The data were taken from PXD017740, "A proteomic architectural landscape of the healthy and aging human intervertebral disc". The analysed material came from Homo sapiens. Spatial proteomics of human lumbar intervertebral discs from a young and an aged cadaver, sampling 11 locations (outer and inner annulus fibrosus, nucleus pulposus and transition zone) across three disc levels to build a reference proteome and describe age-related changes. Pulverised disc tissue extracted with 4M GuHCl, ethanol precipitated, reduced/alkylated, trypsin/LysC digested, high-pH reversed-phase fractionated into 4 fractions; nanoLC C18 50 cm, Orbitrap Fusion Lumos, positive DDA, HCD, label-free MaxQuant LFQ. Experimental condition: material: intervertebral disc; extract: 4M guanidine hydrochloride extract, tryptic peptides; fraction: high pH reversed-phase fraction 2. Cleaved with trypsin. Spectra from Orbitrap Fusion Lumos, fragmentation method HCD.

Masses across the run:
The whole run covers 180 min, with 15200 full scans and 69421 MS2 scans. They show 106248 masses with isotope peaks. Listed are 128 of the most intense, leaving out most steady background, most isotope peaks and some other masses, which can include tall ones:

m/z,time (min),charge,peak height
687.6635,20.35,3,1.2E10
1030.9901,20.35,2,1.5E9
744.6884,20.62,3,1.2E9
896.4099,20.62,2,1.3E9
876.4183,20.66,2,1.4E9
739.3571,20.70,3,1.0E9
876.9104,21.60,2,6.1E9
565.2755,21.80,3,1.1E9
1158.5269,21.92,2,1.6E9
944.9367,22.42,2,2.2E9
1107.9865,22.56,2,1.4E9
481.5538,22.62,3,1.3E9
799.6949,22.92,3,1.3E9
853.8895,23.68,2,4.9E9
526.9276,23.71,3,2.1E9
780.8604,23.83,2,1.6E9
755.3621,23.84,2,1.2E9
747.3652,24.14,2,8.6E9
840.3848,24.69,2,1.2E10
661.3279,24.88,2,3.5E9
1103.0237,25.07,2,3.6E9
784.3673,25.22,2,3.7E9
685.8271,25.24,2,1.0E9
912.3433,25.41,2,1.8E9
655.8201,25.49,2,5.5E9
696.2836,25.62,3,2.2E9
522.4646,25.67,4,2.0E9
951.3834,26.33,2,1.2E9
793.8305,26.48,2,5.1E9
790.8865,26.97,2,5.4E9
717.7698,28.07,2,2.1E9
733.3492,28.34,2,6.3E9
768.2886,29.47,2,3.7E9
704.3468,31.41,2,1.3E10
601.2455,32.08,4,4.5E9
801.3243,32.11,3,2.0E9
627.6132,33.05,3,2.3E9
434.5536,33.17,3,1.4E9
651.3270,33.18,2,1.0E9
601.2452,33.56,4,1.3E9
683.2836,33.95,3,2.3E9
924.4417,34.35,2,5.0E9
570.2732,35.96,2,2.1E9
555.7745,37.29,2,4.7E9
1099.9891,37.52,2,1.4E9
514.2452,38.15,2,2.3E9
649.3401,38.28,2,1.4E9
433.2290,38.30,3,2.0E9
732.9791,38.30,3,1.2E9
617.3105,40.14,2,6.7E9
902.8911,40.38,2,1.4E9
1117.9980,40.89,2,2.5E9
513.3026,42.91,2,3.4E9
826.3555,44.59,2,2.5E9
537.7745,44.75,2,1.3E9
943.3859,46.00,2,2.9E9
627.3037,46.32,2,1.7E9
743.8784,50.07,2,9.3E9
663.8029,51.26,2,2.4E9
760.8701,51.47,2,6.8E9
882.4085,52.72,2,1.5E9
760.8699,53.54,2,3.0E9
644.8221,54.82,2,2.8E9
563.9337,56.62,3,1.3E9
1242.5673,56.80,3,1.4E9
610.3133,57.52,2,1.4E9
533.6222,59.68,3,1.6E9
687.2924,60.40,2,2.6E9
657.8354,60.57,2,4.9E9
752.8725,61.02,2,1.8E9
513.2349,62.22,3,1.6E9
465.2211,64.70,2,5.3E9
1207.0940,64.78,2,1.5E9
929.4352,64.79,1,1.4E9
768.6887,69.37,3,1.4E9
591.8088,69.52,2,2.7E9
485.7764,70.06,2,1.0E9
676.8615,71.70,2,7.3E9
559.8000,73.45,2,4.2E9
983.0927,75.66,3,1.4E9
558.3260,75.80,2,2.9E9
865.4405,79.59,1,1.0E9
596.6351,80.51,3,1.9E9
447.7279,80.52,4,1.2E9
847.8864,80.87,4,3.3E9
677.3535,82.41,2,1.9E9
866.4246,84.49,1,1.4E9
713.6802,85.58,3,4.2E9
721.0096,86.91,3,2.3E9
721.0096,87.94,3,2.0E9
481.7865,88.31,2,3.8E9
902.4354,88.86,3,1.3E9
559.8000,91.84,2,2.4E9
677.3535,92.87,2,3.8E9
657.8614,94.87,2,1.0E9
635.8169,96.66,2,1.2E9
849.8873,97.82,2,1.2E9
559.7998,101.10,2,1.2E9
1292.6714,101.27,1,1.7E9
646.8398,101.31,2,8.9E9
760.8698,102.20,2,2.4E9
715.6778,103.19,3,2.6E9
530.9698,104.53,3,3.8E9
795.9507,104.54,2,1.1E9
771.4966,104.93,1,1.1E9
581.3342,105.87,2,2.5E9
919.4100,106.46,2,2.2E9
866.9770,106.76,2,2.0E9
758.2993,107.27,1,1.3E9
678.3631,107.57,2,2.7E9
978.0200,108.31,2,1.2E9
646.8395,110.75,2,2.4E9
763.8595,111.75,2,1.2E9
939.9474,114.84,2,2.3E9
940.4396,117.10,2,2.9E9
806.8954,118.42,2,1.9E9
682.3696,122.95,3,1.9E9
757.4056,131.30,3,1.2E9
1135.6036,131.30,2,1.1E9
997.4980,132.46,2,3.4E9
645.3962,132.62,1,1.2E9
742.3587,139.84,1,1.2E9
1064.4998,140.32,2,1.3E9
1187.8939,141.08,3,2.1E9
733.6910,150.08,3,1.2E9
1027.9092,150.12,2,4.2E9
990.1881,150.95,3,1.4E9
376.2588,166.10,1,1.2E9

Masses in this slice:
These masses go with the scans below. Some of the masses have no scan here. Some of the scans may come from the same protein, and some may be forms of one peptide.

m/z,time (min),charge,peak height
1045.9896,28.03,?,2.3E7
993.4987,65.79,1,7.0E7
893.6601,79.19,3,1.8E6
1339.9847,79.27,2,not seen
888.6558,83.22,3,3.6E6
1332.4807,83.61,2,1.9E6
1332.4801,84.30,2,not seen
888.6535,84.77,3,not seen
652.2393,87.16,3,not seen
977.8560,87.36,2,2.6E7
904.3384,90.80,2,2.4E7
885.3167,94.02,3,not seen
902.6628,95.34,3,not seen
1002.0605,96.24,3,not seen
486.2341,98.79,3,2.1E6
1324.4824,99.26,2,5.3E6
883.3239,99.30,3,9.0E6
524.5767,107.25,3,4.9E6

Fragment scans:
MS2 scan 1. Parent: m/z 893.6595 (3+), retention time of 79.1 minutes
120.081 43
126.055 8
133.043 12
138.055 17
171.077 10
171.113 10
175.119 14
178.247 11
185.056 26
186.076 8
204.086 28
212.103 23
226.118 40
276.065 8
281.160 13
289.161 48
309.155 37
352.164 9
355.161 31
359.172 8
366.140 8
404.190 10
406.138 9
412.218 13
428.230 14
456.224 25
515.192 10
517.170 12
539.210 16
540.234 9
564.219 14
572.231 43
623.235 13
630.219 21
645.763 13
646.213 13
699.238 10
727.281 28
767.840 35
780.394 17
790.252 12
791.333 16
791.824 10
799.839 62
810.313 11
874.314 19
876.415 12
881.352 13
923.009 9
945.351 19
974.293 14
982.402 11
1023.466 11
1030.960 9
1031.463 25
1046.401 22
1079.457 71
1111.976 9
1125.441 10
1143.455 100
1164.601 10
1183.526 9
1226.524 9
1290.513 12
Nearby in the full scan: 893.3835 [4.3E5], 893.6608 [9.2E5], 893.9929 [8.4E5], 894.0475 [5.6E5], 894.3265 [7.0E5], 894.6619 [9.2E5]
Candidate: DC(cam)P(ox)QEC(cam)DC(cam)PPNFPTAM(ox)YC(cam)DNR
P(correct): 0.70
Lower-ranked matches: -
Source protein: Fibromodulin (FMOD, Q06828), if the peptide is right
Assigned peaks: 175.119 y1, 289.161 y2, 404.190 y3, 564.219 y4, 727.281 y5, 874.314 y6, 945.351 y7, 1046.401 y8, 1143.455 y9, 572.231 y9(2+), 1290.513 y10, 645.763 y10(2+), 799.839 y13(2+), 276.065 b2, 517.170 b4, 646.213 b5, 810.313 y6-64, 881.352 y7-64, 982.402 y8-64, 515.192 y8-17(2+), 1079.457 y9-64, 1125.441 y9-18, 540.234 y9-64(2+), 1226.524 y10-64, 767.840 y13-64(2+), 791.333 y13-17(2+), 212.103 PN internal, 309.155 PPN internal, 359.172 PNF internal, 456.224 PPNF internal, 120.081 imm(F), 133.043 imm(C(cam))

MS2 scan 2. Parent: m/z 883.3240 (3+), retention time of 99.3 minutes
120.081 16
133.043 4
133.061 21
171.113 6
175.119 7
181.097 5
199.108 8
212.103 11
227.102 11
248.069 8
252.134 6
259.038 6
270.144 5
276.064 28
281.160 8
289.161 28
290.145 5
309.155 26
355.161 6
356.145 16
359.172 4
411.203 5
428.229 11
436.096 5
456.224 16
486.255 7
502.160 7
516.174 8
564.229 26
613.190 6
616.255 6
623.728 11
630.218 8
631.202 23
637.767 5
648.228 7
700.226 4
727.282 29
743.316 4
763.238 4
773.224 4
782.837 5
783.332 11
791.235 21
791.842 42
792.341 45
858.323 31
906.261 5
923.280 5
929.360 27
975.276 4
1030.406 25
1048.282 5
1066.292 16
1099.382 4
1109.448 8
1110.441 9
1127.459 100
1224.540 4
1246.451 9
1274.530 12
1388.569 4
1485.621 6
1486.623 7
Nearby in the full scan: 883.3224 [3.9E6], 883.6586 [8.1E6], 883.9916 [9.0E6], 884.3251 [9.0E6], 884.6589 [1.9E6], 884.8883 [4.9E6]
Candidate: DC(cam)PQ(deam)EC(cam)DC(cam)PPNFPTAMYC(cam)DNR
P(correct): 0.98
Lower-ranked matches: -
Source protein: Fibromodulin (FMOD, Q06828)
Assigned peaks: 175.119 y1, 289.161 y2, 727.282 y5, 858.323 y6, 929.360 y7, 1030.406 y8, 1127.459 y9, 1274.530 y10, 637.767 y10(2+), 1388.569 y11, 1485.621 y12, 743.316 y12(2+), 791.842 y13(2+), 276.064 b2, 502.160 b4, 631.202 b5, 791.235 b6, 906.261 b7, 1066.292 b8, 1109.448 y9-18, 1110.441 y9-17, 782.837 y13-18(2+), 783.332 y13-17(2+), 613.190 b5-18, 773.224 b6-18, 1048.282 b8-18, 248.069 a2, 763.238 a6, 171.113 PT-28 internal, 181.097 PT-18 internal, 199.108 PT internal, 212.103 PN internal, 227.102 PQ(deam) internal, 252.134 PTA-18 internal, 270.144 PTA internal, 309.155 PPN internal, 356.145 PQ(deam)E internal, 359.172 PNF internal, 436.096 C(cam)DC(cam) internal, 456.224 PPNF internal, 516.174 C(cam)PQ(deam)E internal, 120.081 imm(F), 133.043 imm(C(cam)), 792.341 y13(2+) 13C, 1486.623 y12 13C

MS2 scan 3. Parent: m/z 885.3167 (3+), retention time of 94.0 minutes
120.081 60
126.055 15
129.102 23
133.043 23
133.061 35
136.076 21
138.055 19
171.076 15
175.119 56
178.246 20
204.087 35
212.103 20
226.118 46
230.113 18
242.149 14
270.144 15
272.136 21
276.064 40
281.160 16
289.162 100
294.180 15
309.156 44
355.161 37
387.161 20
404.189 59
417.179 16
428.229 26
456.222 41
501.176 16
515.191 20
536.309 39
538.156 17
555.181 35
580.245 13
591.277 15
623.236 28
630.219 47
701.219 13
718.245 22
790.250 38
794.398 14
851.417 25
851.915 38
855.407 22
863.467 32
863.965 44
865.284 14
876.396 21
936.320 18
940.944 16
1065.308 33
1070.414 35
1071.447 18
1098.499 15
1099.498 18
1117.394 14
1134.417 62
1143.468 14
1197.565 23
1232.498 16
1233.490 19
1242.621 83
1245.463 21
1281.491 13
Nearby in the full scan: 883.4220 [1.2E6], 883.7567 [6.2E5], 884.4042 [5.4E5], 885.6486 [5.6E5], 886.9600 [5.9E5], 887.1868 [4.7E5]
Relative to scan 2, the neutral mass is about 5.98 Da heavier. Shared peaks include that scan's b2, y1 and y2.
Candidate: DC(cam)PQEC(cam)DC(cam)PPNFPTAM(ox)YC(triox)DNR
P(correct): 0.90
Lower-ranked matches: -
Source protein: Fibromodulin (FMOD, Q06828)
Assigned peaks: 175.119 y1, 289.162 y2, 404.189 y3, 555.181 y4, 718.245 y5, 865.284 y6, 936.320 y7, 1134.417 y9, 1281.491 y10, 276.064 b2, 501.176 b4, 630.219 b5, 790.250 b6, 1065.308 b8, 272.136 y2-17, 387.161 y3-17, 538.156 y4-17, 701.219 y5-17, 1070.414 y9-64, 1117.394 y9-17, 270.144 PTA internal, 309.156 PPN internal, 355.161 PQE internal, 417.179 PTAM(ox) internal, 456.222 PPNF internal, 515.191 C(cam)PQE internal, 580.245 PTAM(ox)Y internal, 120.081 imm(F), 133.043 imm(C(cam)), 136.076 imm(Y)

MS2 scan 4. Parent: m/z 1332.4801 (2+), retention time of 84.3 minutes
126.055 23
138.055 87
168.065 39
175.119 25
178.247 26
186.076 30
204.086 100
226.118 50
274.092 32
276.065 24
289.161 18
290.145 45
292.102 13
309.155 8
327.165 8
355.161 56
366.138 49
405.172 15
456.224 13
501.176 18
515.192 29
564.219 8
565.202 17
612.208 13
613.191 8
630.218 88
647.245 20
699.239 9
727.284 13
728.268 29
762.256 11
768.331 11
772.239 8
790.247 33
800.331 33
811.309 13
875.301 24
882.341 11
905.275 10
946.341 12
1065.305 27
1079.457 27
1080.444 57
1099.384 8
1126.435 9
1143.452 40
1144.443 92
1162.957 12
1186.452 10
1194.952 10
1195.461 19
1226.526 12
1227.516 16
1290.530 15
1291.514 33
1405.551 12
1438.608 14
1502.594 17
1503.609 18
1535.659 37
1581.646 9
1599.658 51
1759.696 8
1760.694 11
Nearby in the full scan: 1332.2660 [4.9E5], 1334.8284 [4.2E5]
Against scan 3, this peptide measures about 10.02 Da heavier. The peaks in common include that scan's b2, b4, b5, b6, b8 and y1. Shifted by that mass: that scan's y4 to 565.202, y5 to 728.268, y6 to 875.301, y7 to 946.341, y9 to 1144.443.
Candidate: DC(cam)PQEC(cam)DC(cam)PPNFPTAM(ox)YC(cam)DN(deam)R
P(correct): 0.98
Lower-ranked matches: -
Source protein: Fibromodulin (FMOD, Q06828)
Assigned peaks: 175.119 y1, 290.145 y2, 405.172 y3, 565.202 y4, 728.268 y5, 875.301 y6, 946.341 y7, 1144.443 y9, 1291.514 y10, 1405.551 y11, 1502.594 y12, 1599.658 y13, 800.331 y13(2+), 1759.696 y14, 1194.952 y19(2+), 276.065 b2, 501.176 b4, 630.218 b5, 790.247 b6, 905.275 b7, 1065.305 b8, 811.309 y6-64, 882.341 y7-64, 1080.444 y9-64, 1126.435 y9-18, 1227.516 y10-64, 1438.608 y12-64, 1535.659 y13-64, 1581.646 y13-18, 768.331 y13-64(2+), 1162.957 y19-64(2+), 1186.452 y19-17(2+), 612.208 b5-18, 613.191 b5-17, 772.239 b6-18, 762.256 a6, 226.118 PQ internal, 309.155 PPN internal, 355.161 PQE internal, 456.224 PPNF internal, 515.192 C(cam)PQE internal, 1195.461 y19(2+) 13C, 1503.609 y12 13C, 1760.694 y14 13C

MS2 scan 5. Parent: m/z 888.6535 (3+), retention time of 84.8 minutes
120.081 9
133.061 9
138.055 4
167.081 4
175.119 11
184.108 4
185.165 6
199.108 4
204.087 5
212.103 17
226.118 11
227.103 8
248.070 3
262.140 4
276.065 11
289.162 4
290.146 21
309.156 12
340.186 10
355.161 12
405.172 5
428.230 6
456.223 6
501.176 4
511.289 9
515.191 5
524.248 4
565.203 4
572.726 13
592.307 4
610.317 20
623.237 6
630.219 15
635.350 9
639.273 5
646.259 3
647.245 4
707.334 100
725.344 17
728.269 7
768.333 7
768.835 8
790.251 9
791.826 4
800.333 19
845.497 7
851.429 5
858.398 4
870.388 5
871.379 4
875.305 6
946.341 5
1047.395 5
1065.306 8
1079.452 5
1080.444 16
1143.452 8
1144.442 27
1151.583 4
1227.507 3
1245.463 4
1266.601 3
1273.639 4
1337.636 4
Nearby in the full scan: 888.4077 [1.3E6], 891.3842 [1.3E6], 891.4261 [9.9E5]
Same neutral mass as scan 4, in a different charge state and at about the same time. Shared peaks include that scan's y2, y3, y4, y5, y6, y7, y9 and y13(2+).
Candidate: DC(cam)PQEC(cam)DC(cam)PPNFPTAM(ox)YC(cam)DN(deam)R
P(correct): 0.98
Lower-ranked matches: -
Source protein: Fibromodulin (FMOD, Q06828)
Assigned peaks: 175.119 y1, 290.146 y2, 405.172 y3, 565.203 y4, 728.269 y5, 875.305 y6, 946.341 y7, 1047.395 y8, 1144.442 y9, 572.726 y9(2+), 646.259 y10(2+), 800.333 y13(2+), 276.065 b2, 501.176 b4, 630.219 b5, 790.251 b6, 1065.306 b8, 515.191 y8-18(2+), 1080.444 y9-64, 1227.507 y10-64, 768.333 y13-64(2+), 791.826 y13-17(2+), 248.070 a2, 309.156 PPN internal, 355.161 PQE internal, 456.223 PPNF internal, 120.081 imm(F), 768.835 y13-64(2+) 13C

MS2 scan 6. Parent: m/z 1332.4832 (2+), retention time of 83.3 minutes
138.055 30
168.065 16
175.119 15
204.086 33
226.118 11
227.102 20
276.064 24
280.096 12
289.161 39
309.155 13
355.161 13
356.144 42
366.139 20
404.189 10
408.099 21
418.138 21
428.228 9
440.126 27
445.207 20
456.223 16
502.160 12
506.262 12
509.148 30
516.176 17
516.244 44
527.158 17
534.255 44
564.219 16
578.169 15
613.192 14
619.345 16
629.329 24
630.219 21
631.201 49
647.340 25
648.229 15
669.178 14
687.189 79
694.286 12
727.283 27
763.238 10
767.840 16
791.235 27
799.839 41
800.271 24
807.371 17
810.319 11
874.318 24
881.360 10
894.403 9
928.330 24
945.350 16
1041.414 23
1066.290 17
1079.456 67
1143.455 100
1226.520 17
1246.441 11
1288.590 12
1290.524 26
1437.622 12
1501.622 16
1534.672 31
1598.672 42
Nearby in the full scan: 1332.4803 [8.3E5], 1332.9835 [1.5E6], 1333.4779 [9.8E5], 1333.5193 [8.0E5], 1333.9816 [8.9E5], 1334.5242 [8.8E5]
Against scan 2, this peptide measures about 16.00 Da heavier. Recurring here: that scan's b2, b4, b5, b6, b8, y1, y2 and y5. Moved by the same mass: that scan's y6 to 874.318, y7 to 945.350, y9 to 1143.455, y10 to 1290.524, y12 to 1501.622.
Candidate: DC(cam)PQ(deam)EC(cam)DC(cam)PPNFPTAM(ox)YC(cam)DNR
P(correct): 0.98
Lower-ranked matches: -
Source protein: Fibromodulin (FMOD, Q06828)
Assigned peaks: 175.119 y1, 289.161 y2, 404.189 y3, 564.219 y4, 727.283 y5, 874.318 y6, 945.350 y7, 1143.455 y9, 1290.524 y10, 1501.622 y12, 1598.672 y13, 799.839 y13(2+), 276.064 b2, 502.160 b4, 631.201 b5, 791.235 b6, 1066.290 b8, 810.319 y6-64, 881.360 y7-64, 928.330 y7-17, 1079.456 y9-64, 1226.520 y10-64, 1437.622 y12-64, 1534.672 y13-64, 767.840 y13-64(2+), 613.192 b5-18, 763.238 a6, 309.155 PPN internal, 356.144 PQ(deam)E internal, 456.223 PPNF internal, 516.176 C(cam)PQ(deam)E internal

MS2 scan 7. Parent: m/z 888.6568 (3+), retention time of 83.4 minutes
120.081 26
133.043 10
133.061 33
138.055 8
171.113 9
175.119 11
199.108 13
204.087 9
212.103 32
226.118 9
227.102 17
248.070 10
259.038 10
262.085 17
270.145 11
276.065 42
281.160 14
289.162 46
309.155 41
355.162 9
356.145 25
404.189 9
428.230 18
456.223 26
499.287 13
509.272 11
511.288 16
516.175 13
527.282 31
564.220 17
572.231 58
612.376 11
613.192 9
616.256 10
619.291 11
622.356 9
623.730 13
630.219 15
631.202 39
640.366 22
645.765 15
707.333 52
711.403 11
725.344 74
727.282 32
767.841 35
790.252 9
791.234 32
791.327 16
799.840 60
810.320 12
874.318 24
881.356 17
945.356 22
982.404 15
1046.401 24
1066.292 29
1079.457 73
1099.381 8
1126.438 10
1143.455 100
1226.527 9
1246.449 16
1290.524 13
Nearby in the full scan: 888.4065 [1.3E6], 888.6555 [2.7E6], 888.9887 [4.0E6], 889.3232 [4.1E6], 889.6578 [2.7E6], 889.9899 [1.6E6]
Same neutral mass as scan 6, at another charge and at about the same time. Shared peaks include that scan's y3, y4, y5, y6, y7, y9, y10 and y13(2+).
Candidate: DC(cam)PQ(deam)EC(cam)DC(cam)PPNFPTAM(ox)YC(cam)DNR
P(correct): 0.95
Lower-ranked matches: -
Source protein: Fibromodulin (FMOD, Q06828)
Assigned peaks: 175.119 y1, 289.162 y2, 404.189 y3, 564.220 y4, 727.282 y5, 874.318 y6, 945.356 y7, 1046.401 y8, 1143.455 y9, 572.231 y9(2+), 1290.524 y10, 645.765 y10(2+), 799.840 y13(2+), 276.065 b2, 631.202 b5, 791.234 b6, 1066.292 b8, 810.320 y6-64, 881.356 y7-64, 982.404 y8-64, 1079.457 y9-64, 1126.438 y9-17, 1226.527 y10-64, 767.841 y13-64(2+), 791.327 y13-17(2+), 613.192 b5-18, 248.070 a2, 171.113 PT-28 internal, 199.108 PT internal, 212.103 PN internal, 227.102 PQ(deam) internal, 270.145 PTA internal, 309.155 PPN internal, 356.145 PQ(deam)E internal, 456.223 PPNF internal, 516.175 C(cam)PQ(deam)E internal, 120.081 imm(F), 133.043 imm(C(cam))

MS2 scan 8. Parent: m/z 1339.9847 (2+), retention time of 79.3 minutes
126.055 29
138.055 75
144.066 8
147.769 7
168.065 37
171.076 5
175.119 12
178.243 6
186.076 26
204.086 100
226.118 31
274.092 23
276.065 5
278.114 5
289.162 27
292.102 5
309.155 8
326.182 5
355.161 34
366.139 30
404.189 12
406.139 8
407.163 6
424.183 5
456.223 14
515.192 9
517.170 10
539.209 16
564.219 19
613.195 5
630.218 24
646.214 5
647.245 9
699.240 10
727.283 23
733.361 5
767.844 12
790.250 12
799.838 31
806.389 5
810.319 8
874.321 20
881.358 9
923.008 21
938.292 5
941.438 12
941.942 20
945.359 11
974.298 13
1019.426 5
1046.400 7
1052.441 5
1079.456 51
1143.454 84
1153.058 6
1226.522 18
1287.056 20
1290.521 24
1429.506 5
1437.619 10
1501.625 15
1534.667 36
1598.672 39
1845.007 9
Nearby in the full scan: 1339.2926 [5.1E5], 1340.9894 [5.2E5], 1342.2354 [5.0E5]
Against scan 6, this peptide measures about 15.00 Da heavier. Recurring here: that scan's y5, y6, y7, y9, y10, y12, y13 and y13(2+). Moved by the same mass: scan 6's b4 to 517.170, b5 to 646.214.
Candidate: DC(cam)P(ox)QEC(cam)DC(cam)PPNFPTAM(ox)YC(cam)DNR
P(correct): 0.65
Lower-ranked matches: -
Source protein: Fibromodulin (FMOD, Q06828), if the peptide is right
Assigned peaks: 175.119 y1, 289.162 y2, 404.189 y3, 564.219 y4, 727.283 y5, 874.321 y6, 945.359 y7, 1046.400 y8, 1143.454 y9, 1290.521 y10, 1501.625 y12, 1598.672 y13, 799.838 y13(2+), 276.065 b2, 517.170 b4, 646.214 b5, 810.319 y6-64, 881.358 y7-64, 1079.456 y9-64, 1226.522 y10-64, 1437.619 y12-64, 1534.667 y13-64, 767.844 y13-64(2+), 309.155 PPN internal, 456.223 PPNF internal

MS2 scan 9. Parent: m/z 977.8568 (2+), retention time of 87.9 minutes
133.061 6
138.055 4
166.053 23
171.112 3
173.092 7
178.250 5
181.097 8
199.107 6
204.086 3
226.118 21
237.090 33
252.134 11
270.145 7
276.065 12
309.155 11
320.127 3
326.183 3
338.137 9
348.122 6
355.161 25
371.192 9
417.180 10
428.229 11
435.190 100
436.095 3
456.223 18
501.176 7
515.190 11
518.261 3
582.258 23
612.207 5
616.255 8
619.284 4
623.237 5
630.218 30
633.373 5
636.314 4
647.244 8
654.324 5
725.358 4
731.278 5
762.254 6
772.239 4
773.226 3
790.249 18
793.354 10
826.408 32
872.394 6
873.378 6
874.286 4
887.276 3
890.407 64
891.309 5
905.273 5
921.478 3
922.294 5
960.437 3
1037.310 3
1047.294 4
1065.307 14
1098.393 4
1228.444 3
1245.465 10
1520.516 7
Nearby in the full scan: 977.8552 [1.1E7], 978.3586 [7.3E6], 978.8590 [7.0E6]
Relative to scan 3, the neutral mass is about 699.23 Da lighter. Shared peaks include that scan's b2, b4, b5, b6 and b8. Moved by the same mass: scan 3's y6 to 166.053 (y1 here), y7 to 237.090 (y2 here), y9 to 435.190 (y4 here), y10 to 582.258 (y5 here).
Candidate: DC(cam)PQEC(cam)DC(cam)PPNFPTAM(ox)
P(correct): 0.99
Lower-ranked matches: -
Source protein: Fibromodulin (FMOD, Q06828)
Assigned peaks: 166.053 y1, 237.090 y2, 338.137 y3, 435.190 y4, 582.258 y5, 793.354 y7, 890.407 y8, 276.065 b2, 501.176 b4, 630.218 b5, 790.249 b6, 905.273 b7, 1065.307 b8, 1520.516 b12, 173.092 y2-64, 320.127 y3-18, 371.192 y4-64, 417.180 y4-18, 518.261 y5-64, 826.408 y8-64, 872.394 y8-18, 873.378 y8-17, 612.207 b5-18, 772.239 b6-18, 773.226 b6-17, 1047.294 b8-18, 762.254 a6, 1037.310 a8, 171.112 PT-28 internal, 181.097 PT-18 internal, 199.107 PT internal, 226.118 PQ internal, 252.134 PTA-18 internal, 270.145 PTA internal, 309.155 PPN internal, 355.161 PQE internal, 436.095 C(cam)DC(cam) internal, 456.223 PPNF internal, 515.190 C(cam)PQE internal, 654.324 PPNFPT internal

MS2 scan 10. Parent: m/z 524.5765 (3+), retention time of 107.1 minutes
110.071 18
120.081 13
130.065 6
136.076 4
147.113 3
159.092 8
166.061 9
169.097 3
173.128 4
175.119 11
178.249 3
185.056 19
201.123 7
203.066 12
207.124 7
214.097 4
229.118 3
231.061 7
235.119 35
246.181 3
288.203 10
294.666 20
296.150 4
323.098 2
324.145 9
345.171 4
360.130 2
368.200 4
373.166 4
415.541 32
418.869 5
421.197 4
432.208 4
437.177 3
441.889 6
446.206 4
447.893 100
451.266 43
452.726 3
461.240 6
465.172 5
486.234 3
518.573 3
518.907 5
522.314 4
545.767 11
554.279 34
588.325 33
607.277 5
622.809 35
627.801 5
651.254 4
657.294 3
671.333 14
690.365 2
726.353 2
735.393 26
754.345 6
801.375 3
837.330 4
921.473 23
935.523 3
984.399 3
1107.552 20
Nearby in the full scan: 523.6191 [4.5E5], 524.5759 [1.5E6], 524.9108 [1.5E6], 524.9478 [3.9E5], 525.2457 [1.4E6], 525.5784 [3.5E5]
Candidate: DDPHWWFHYLR
P(correct): 0.99
Lower-ranked matches: -
Source protein: Fibromodulin (FMOD, Q06828)
Assigned peaks: 175.119 y1, 288.203 y2, 451.266 y3, 588.325 y4, 294.666 y4(2+), 735.393 y5, 368.200 y5(2+), 921.473 y6, 461.240 y6(2+), 1107.552 y7, 554.279 y7(2+), 622.809 y8(2+), 415.541 y8(3+), 671.333 y9(2+), 447.893 y9(3+), 486.234 y10(3+), 231.061 b2, 465.172 b4, 651.254 b5, 837.330 b6, 984.399 b7, 452.726 y6-17(2+), 545.767 y7-17(2+), 203.066 a2, 437.177 a4, 518.573 parent-18(3+), 518.907 parent-17(3+), 207.124 PH-28 internal, 235.119 PH internal, 296.150 HW-28 internal, 324.145 HW internal, 345.171 WW-28 internal, 373.166 WW internal, 421.197 PHW internal, 607.277 PHWW internal, 657.294 HWWF internal, 754.345 PHWWF internal, 110.071 imm(H), 120.081 imm(F), 136.076 imm(Y), 159.092 imm(W)

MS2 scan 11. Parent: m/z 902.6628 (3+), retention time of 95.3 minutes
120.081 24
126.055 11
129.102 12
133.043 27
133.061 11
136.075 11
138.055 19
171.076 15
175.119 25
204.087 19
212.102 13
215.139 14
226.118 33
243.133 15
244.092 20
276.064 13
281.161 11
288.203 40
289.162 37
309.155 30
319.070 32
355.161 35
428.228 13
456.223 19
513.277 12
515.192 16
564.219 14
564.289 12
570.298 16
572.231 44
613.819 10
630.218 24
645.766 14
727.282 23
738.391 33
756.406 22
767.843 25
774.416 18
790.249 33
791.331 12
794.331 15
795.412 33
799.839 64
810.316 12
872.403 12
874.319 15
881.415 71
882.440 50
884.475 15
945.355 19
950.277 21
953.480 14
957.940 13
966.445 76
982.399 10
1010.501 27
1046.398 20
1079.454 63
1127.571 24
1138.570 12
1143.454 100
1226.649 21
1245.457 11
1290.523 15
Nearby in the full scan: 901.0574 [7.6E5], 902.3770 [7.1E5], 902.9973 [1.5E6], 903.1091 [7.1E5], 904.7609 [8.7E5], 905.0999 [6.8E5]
Candidate: no reliable match

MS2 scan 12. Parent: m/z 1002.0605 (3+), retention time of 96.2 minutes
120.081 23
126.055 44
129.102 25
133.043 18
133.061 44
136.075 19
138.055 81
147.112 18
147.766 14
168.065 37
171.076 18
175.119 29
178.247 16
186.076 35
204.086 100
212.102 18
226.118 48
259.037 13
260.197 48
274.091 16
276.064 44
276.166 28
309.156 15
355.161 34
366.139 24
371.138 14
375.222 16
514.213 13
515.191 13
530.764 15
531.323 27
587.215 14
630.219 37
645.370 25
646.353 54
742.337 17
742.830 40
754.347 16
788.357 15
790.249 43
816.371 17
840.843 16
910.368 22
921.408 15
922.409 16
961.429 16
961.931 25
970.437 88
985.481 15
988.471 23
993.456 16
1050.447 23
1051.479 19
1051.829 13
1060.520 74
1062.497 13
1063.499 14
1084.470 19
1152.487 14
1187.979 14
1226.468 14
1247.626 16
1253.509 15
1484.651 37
Against scan 4, this peptide measures about 340.21 Da heavier. Recurring here: scan 4's b2, b5 and b6. Moved by the same mass, divided by the ion's charge: that scan's y9 to 1484.651 (y12 here), y13(2+) to 970.437 (y16(2+) here).
Candidate: DC(cam)PQEC(cam)DC(cam)PPNFPTAMYC(cam)DN(deam)RN(deam)LK
P(correct): 0.99
Lower-ranked matches: -
Source protein: Fibromodulin (FMOD, Q06828)
Assigned peaks: 147.112 y1, 260.197 y2, 375.222 y3, 531.323 y4, 646.353 y5, 921.408 y7, 1084.470 y8, 1484.651 y12, 742.830 y12(2+), 970.437 y16(2+), 1050.447 y17(2+), 1187.979 y19(2+), 910.368 y22(3+), 276.064 b2, 630.219 b5, 790.249 b6, 129.102 y1-18, 961.429 y16-18(2+), 961.931 y16-17(2+), 309.156 PPN internal, 355.161 PQE internal, 515.191 C(cam)PQE internal, 120.081 imm(F), 133.043 imm(C(cam)), 136.075 imm(Y), 922.409 y7 13C

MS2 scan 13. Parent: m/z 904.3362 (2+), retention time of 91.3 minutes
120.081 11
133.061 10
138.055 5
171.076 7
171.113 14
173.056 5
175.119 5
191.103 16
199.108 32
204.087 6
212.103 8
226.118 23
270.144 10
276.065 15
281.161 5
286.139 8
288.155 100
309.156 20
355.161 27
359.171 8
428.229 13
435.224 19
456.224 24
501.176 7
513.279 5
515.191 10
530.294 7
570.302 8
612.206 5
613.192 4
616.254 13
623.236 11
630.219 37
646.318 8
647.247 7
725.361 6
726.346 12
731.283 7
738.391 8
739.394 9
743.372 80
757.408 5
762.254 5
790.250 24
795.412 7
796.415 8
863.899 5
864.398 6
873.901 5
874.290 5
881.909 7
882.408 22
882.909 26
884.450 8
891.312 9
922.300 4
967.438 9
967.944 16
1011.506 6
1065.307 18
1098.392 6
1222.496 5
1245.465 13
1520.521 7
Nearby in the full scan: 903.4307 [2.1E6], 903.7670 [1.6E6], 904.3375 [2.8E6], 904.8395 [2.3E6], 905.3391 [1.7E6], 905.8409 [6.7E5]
Compared with scan 9, the neutral mass is about 147.04 Da lighter. Recurring here: that scan's b2, b4, b5, b6, b8 and b12. Moved by the same mass: scan 9's y4 to 288.155 (y3 here), y5 to 435.224 (y4 here), y7 to 646.318 (y6 here), y8 to 743.372 (y7 here).
Candidate: DC(cam)PQEC(cam)DC(cam)PPNFPTA
P(correct): 0.99
Lower-ranked matches: -
Source protein: Fibromodulin (FMOD, Q06828)
Assigned peaks: 191.103 y2, 288.155 y3, 435.224 y4, 646.318 y6, 743.372 y7, 276.065 b2, 501.176 b4, 630.219 b5, 790.250 b6, 1065.307 b8, 1520.521 b12, 270.144 y3-18, 725.361 y7-18, 726.346 y7-17, 612.206 b5-18, 613.192 b5-17, 762.254 a6, 171.113 PT-28 internal, 199.108 PT internal, 212.103 PN internal, 226.118 PQ internal, 309.156 PPN internal, 355.161 PQE internal, 359.171 PNF internal, 456.224 PPNF internal, 515.191 C(cam)PQE internal, 120.081 imm(F)

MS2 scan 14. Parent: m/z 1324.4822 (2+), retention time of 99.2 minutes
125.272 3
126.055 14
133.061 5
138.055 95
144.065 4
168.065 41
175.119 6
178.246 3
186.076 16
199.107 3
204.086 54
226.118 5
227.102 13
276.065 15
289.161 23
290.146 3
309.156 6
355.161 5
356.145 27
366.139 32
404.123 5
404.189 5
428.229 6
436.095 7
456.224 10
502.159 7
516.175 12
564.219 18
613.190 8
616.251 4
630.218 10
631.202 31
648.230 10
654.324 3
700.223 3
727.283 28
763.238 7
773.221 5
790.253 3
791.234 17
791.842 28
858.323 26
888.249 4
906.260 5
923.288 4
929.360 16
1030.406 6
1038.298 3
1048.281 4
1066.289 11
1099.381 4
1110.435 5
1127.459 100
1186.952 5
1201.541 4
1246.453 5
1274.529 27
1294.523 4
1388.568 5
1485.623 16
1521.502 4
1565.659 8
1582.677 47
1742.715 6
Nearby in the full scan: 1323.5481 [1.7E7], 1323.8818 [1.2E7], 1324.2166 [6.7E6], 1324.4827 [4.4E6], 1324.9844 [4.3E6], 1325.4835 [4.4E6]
The same neutral mass as scan 2, in a different charge state and at about the same time. Shared peaks include that scan's y6, y7, y8, y9, y10, y11, y12 and y13(2+).
Candidate: DC(cam)PQ(deam)EC(cam)DC(cam)PPNFPTAMYC(cam)DNR
P(correct): 0.98
Lower-ranked matches: -
Source protein: Fibromodulin (FMOD, Q06828)
Assigned peaks: 175.119 y1, 289.161 y2, 404.189 y3, 564.219 y4, 727.283 y5, 858.323 y6, 929.360 y7, 1030.406 y8, 1127.459 y9, 1274.529 y10, 1388.568 y11, 1485.623 y12, 1582.677 y13, 791.842 y13(2+), 1742.715 y14, 1186.952 y19(2+), 276.065 b2, 502.159 b4, 631.202 b5, 791.234 b6, 906.260 b7, 1066.289 b8, 1521.502 b12, 1110.435 y9-17, 1565.659 y13-17, 613.190 b5-18, 773.221 b6-18, 888.249 b7-18, 1048.281 b8-18, 763.238 a6, 1038.298 a8, 199.107 PT internal, 227.102 PQ(deam) internal, 309.156 PPN internal, 356.145 PQ(deam)E internal, 436.095 C(cam)DC(cam) internal, 456.224 PPNF internal, 516.175 C(cam)PQ(deam)E internal, 654.324 PPNFPT internal

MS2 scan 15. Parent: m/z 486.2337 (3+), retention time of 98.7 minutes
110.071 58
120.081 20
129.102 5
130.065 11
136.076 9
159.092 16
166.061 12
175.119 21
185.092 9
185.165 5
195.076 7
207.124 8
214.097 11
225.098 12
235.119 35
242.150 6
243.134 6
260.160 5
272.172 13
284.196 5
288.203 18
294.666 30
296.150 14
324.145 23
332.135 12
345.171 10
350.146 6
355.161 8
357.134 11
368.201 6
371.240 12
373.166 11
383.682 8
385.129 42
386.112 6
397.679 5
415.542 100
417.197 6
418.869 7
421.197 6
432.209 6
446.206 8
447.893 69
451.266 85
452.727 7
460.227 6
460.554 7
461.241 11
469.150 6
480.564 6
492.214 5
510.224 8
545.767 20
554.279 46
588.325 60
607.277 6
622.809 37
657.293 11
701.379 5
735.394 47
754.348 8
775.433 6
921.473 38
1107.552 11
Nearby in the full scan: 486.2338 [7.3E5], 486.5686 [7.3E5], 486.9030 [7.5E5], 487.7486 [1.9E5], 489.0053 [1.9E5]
Relative to scan 10, the neutral mass is about 115.03 Da lighter. Shared peaks include scan 10's y5(2+), y6, y6(2+), y7, y7(2+), y8(2+), y8(3+) and y9(3+). Moved by the same mass: scan 10's b4 to 350.146 (b3 here).
Candidate: DPHWWFHYLR
P(correct): 0.99
Lower-ranked matches: -
Source protein: Fibromodulin (FMOD, Q06828)
Assigned peaks: 175.119 y1, 288.203 y2, 451.266 y3, 588.325 y4, 294.666 y4(2+), 735.394 y5, 368.201 y5(2+), 921.473 y6, 461.241 y6(2+), 1107.552 y7, 554.279 y7(2+), 622.809 y8(2+), 415.542 y8(3+), 447.893 y9(3+), 350.146 b3, 452.727 y6-17(2+), 545.767 y7-17(2+), 195.076 b2-18, 332.135 b3-18, 185.092 a2, 480.564 parent-17(3+), 207.124 PH-28 internal, 235.119 PH internal, 296.150 HW-28 internal, 324.145 HW internal, 345.171 WW-28 internal, 373.166 WW internal, 421.197 PHW internal, 510.224 HWW internal, 607.277 PHWW internal, 657.293 HWWF internal, 754.348 PHWWF internal, 110.071 imm(H), 120.081 imm(F), 136.076 imm(Y), 159.092 imm(W)

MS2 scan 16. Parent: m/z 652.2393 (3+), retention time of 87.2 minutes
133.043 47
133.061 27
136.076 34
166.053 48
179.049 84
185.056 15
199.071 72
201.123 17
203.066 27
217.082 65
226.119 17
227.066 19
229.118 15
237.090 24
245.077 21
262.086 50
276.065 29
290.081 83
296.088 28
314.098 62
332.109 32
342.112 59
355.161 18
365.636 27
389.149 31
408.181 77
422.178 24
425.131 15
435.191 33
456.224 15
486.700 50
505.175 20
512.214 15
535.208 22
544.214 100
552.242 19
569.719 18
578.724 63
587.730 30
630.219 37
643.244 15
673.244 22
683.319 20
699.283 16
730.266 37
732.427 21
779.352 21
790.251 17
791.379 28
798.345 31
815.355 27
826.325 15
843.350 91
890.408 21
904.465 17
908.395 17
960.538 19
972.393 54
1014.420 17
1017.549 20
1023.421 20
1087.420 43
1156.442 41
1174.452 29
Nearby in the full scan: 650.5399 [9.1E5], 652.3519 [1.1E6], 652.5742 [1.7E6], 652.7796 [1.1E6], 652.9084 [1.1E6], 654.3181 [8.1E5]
The same neutral mass as scan 9, in a different charge state. The peaks in common include that scan's b2, b5, b6, y1, y2, y4 and y8.
Candidate: DC(cam)PQEC(cam)DC(cam)PPNFPTAM(ox)
P(correct): 0.90
Lower-ranked matches: -
Source protein: Fibromodulin (FMOD, Q06828)
Assigned peaks: 166.053 y1, 237.090 y2, 435.191 y4, 890.408 y8, 276.065 b2, 630.219 b5, 790.251 b6, 133.043 imm(C(cam))

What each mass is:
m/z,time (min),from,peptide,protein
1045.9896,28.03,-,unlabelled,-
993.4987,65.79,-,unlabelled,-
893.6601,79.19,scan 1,DC(cam)P(ox)QEC(cam)DC(cam)PPNFPTAM(ox)YC(cam)DNR (uncertain),"FMOD, if the peptide is right"
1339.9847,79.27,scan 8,DC(cam)P(ox)QEC(cam)DC(cam)PPNFPTAM(ox)YC(cam)DNR (uncertain),"FMOD, if the peptide is right"
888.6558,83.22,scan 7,DC(cam)PQ(deam)EC(cam)DC(cam)PPNFPTAM(ox)YC(cam)DNR,FMOD
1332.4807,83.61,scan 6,DC(cam)PQ(deam)EC(cam)DC(cam)PPNFPTAM(ox)YC(cam)DNR,FMOD
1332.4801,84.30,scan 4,DC(cam)PQEC(cam)DC(cam)PPNFPTAM(ox)YC(cam)DN(deam)R,FMOD
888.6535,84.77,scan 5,DC(cam)PQEC(cam)DC(cam)PPNFPTAM(ox)YC(cam)DN(deam)R,FMOD
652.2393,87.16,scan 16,DC(cam)PQEC(cam)DC(cam)PPNFPTAM(ox),FMOD
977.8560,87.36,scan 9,DC(cam)PQEC(cam)DC(cam)PPNFPTAM(ox),FMOD
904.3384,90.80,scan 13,DC(cam)PQEC(cam)DC(cam)PPNFPTA,FMOD
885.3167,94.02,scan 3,DC(cam)PQEC(cam)DC(cam)PPNFPTAM(ox)YC(triox)DNR,FMOD
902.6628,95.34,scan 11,unlabelled,-
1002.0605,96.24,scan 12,DC(cam)PQEC(cam)DC(cam)PPNFPTAMYC(cam)DN(deam)RN(deam)LK,FMOD
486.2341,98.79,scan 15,DPHWWFHYLR,FMOD
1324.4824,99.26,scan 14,DC(cam)PQ(deam)EC(cam)DC(cam)PPNFPTAMYC(cam)DNR,FMOD
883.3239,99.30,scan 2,DC(cam)PQ(deam)EC(cam)DC(cam)PPNFPTAMYC(cam)DNR,FMOD
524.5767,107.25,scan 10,DDPHWWFHYLR,FMOD

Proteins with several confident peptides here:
- Scans 2, 3, 4, 5, 6, 7, 9, 10, 12, 13, 14, 15 and 16: 6 peptides of Fibromodulin (FMOD, Q06828). These scans cover residues 22-32 and 75-98 of its 376 residues. Scans 1 and 8 may belong here too.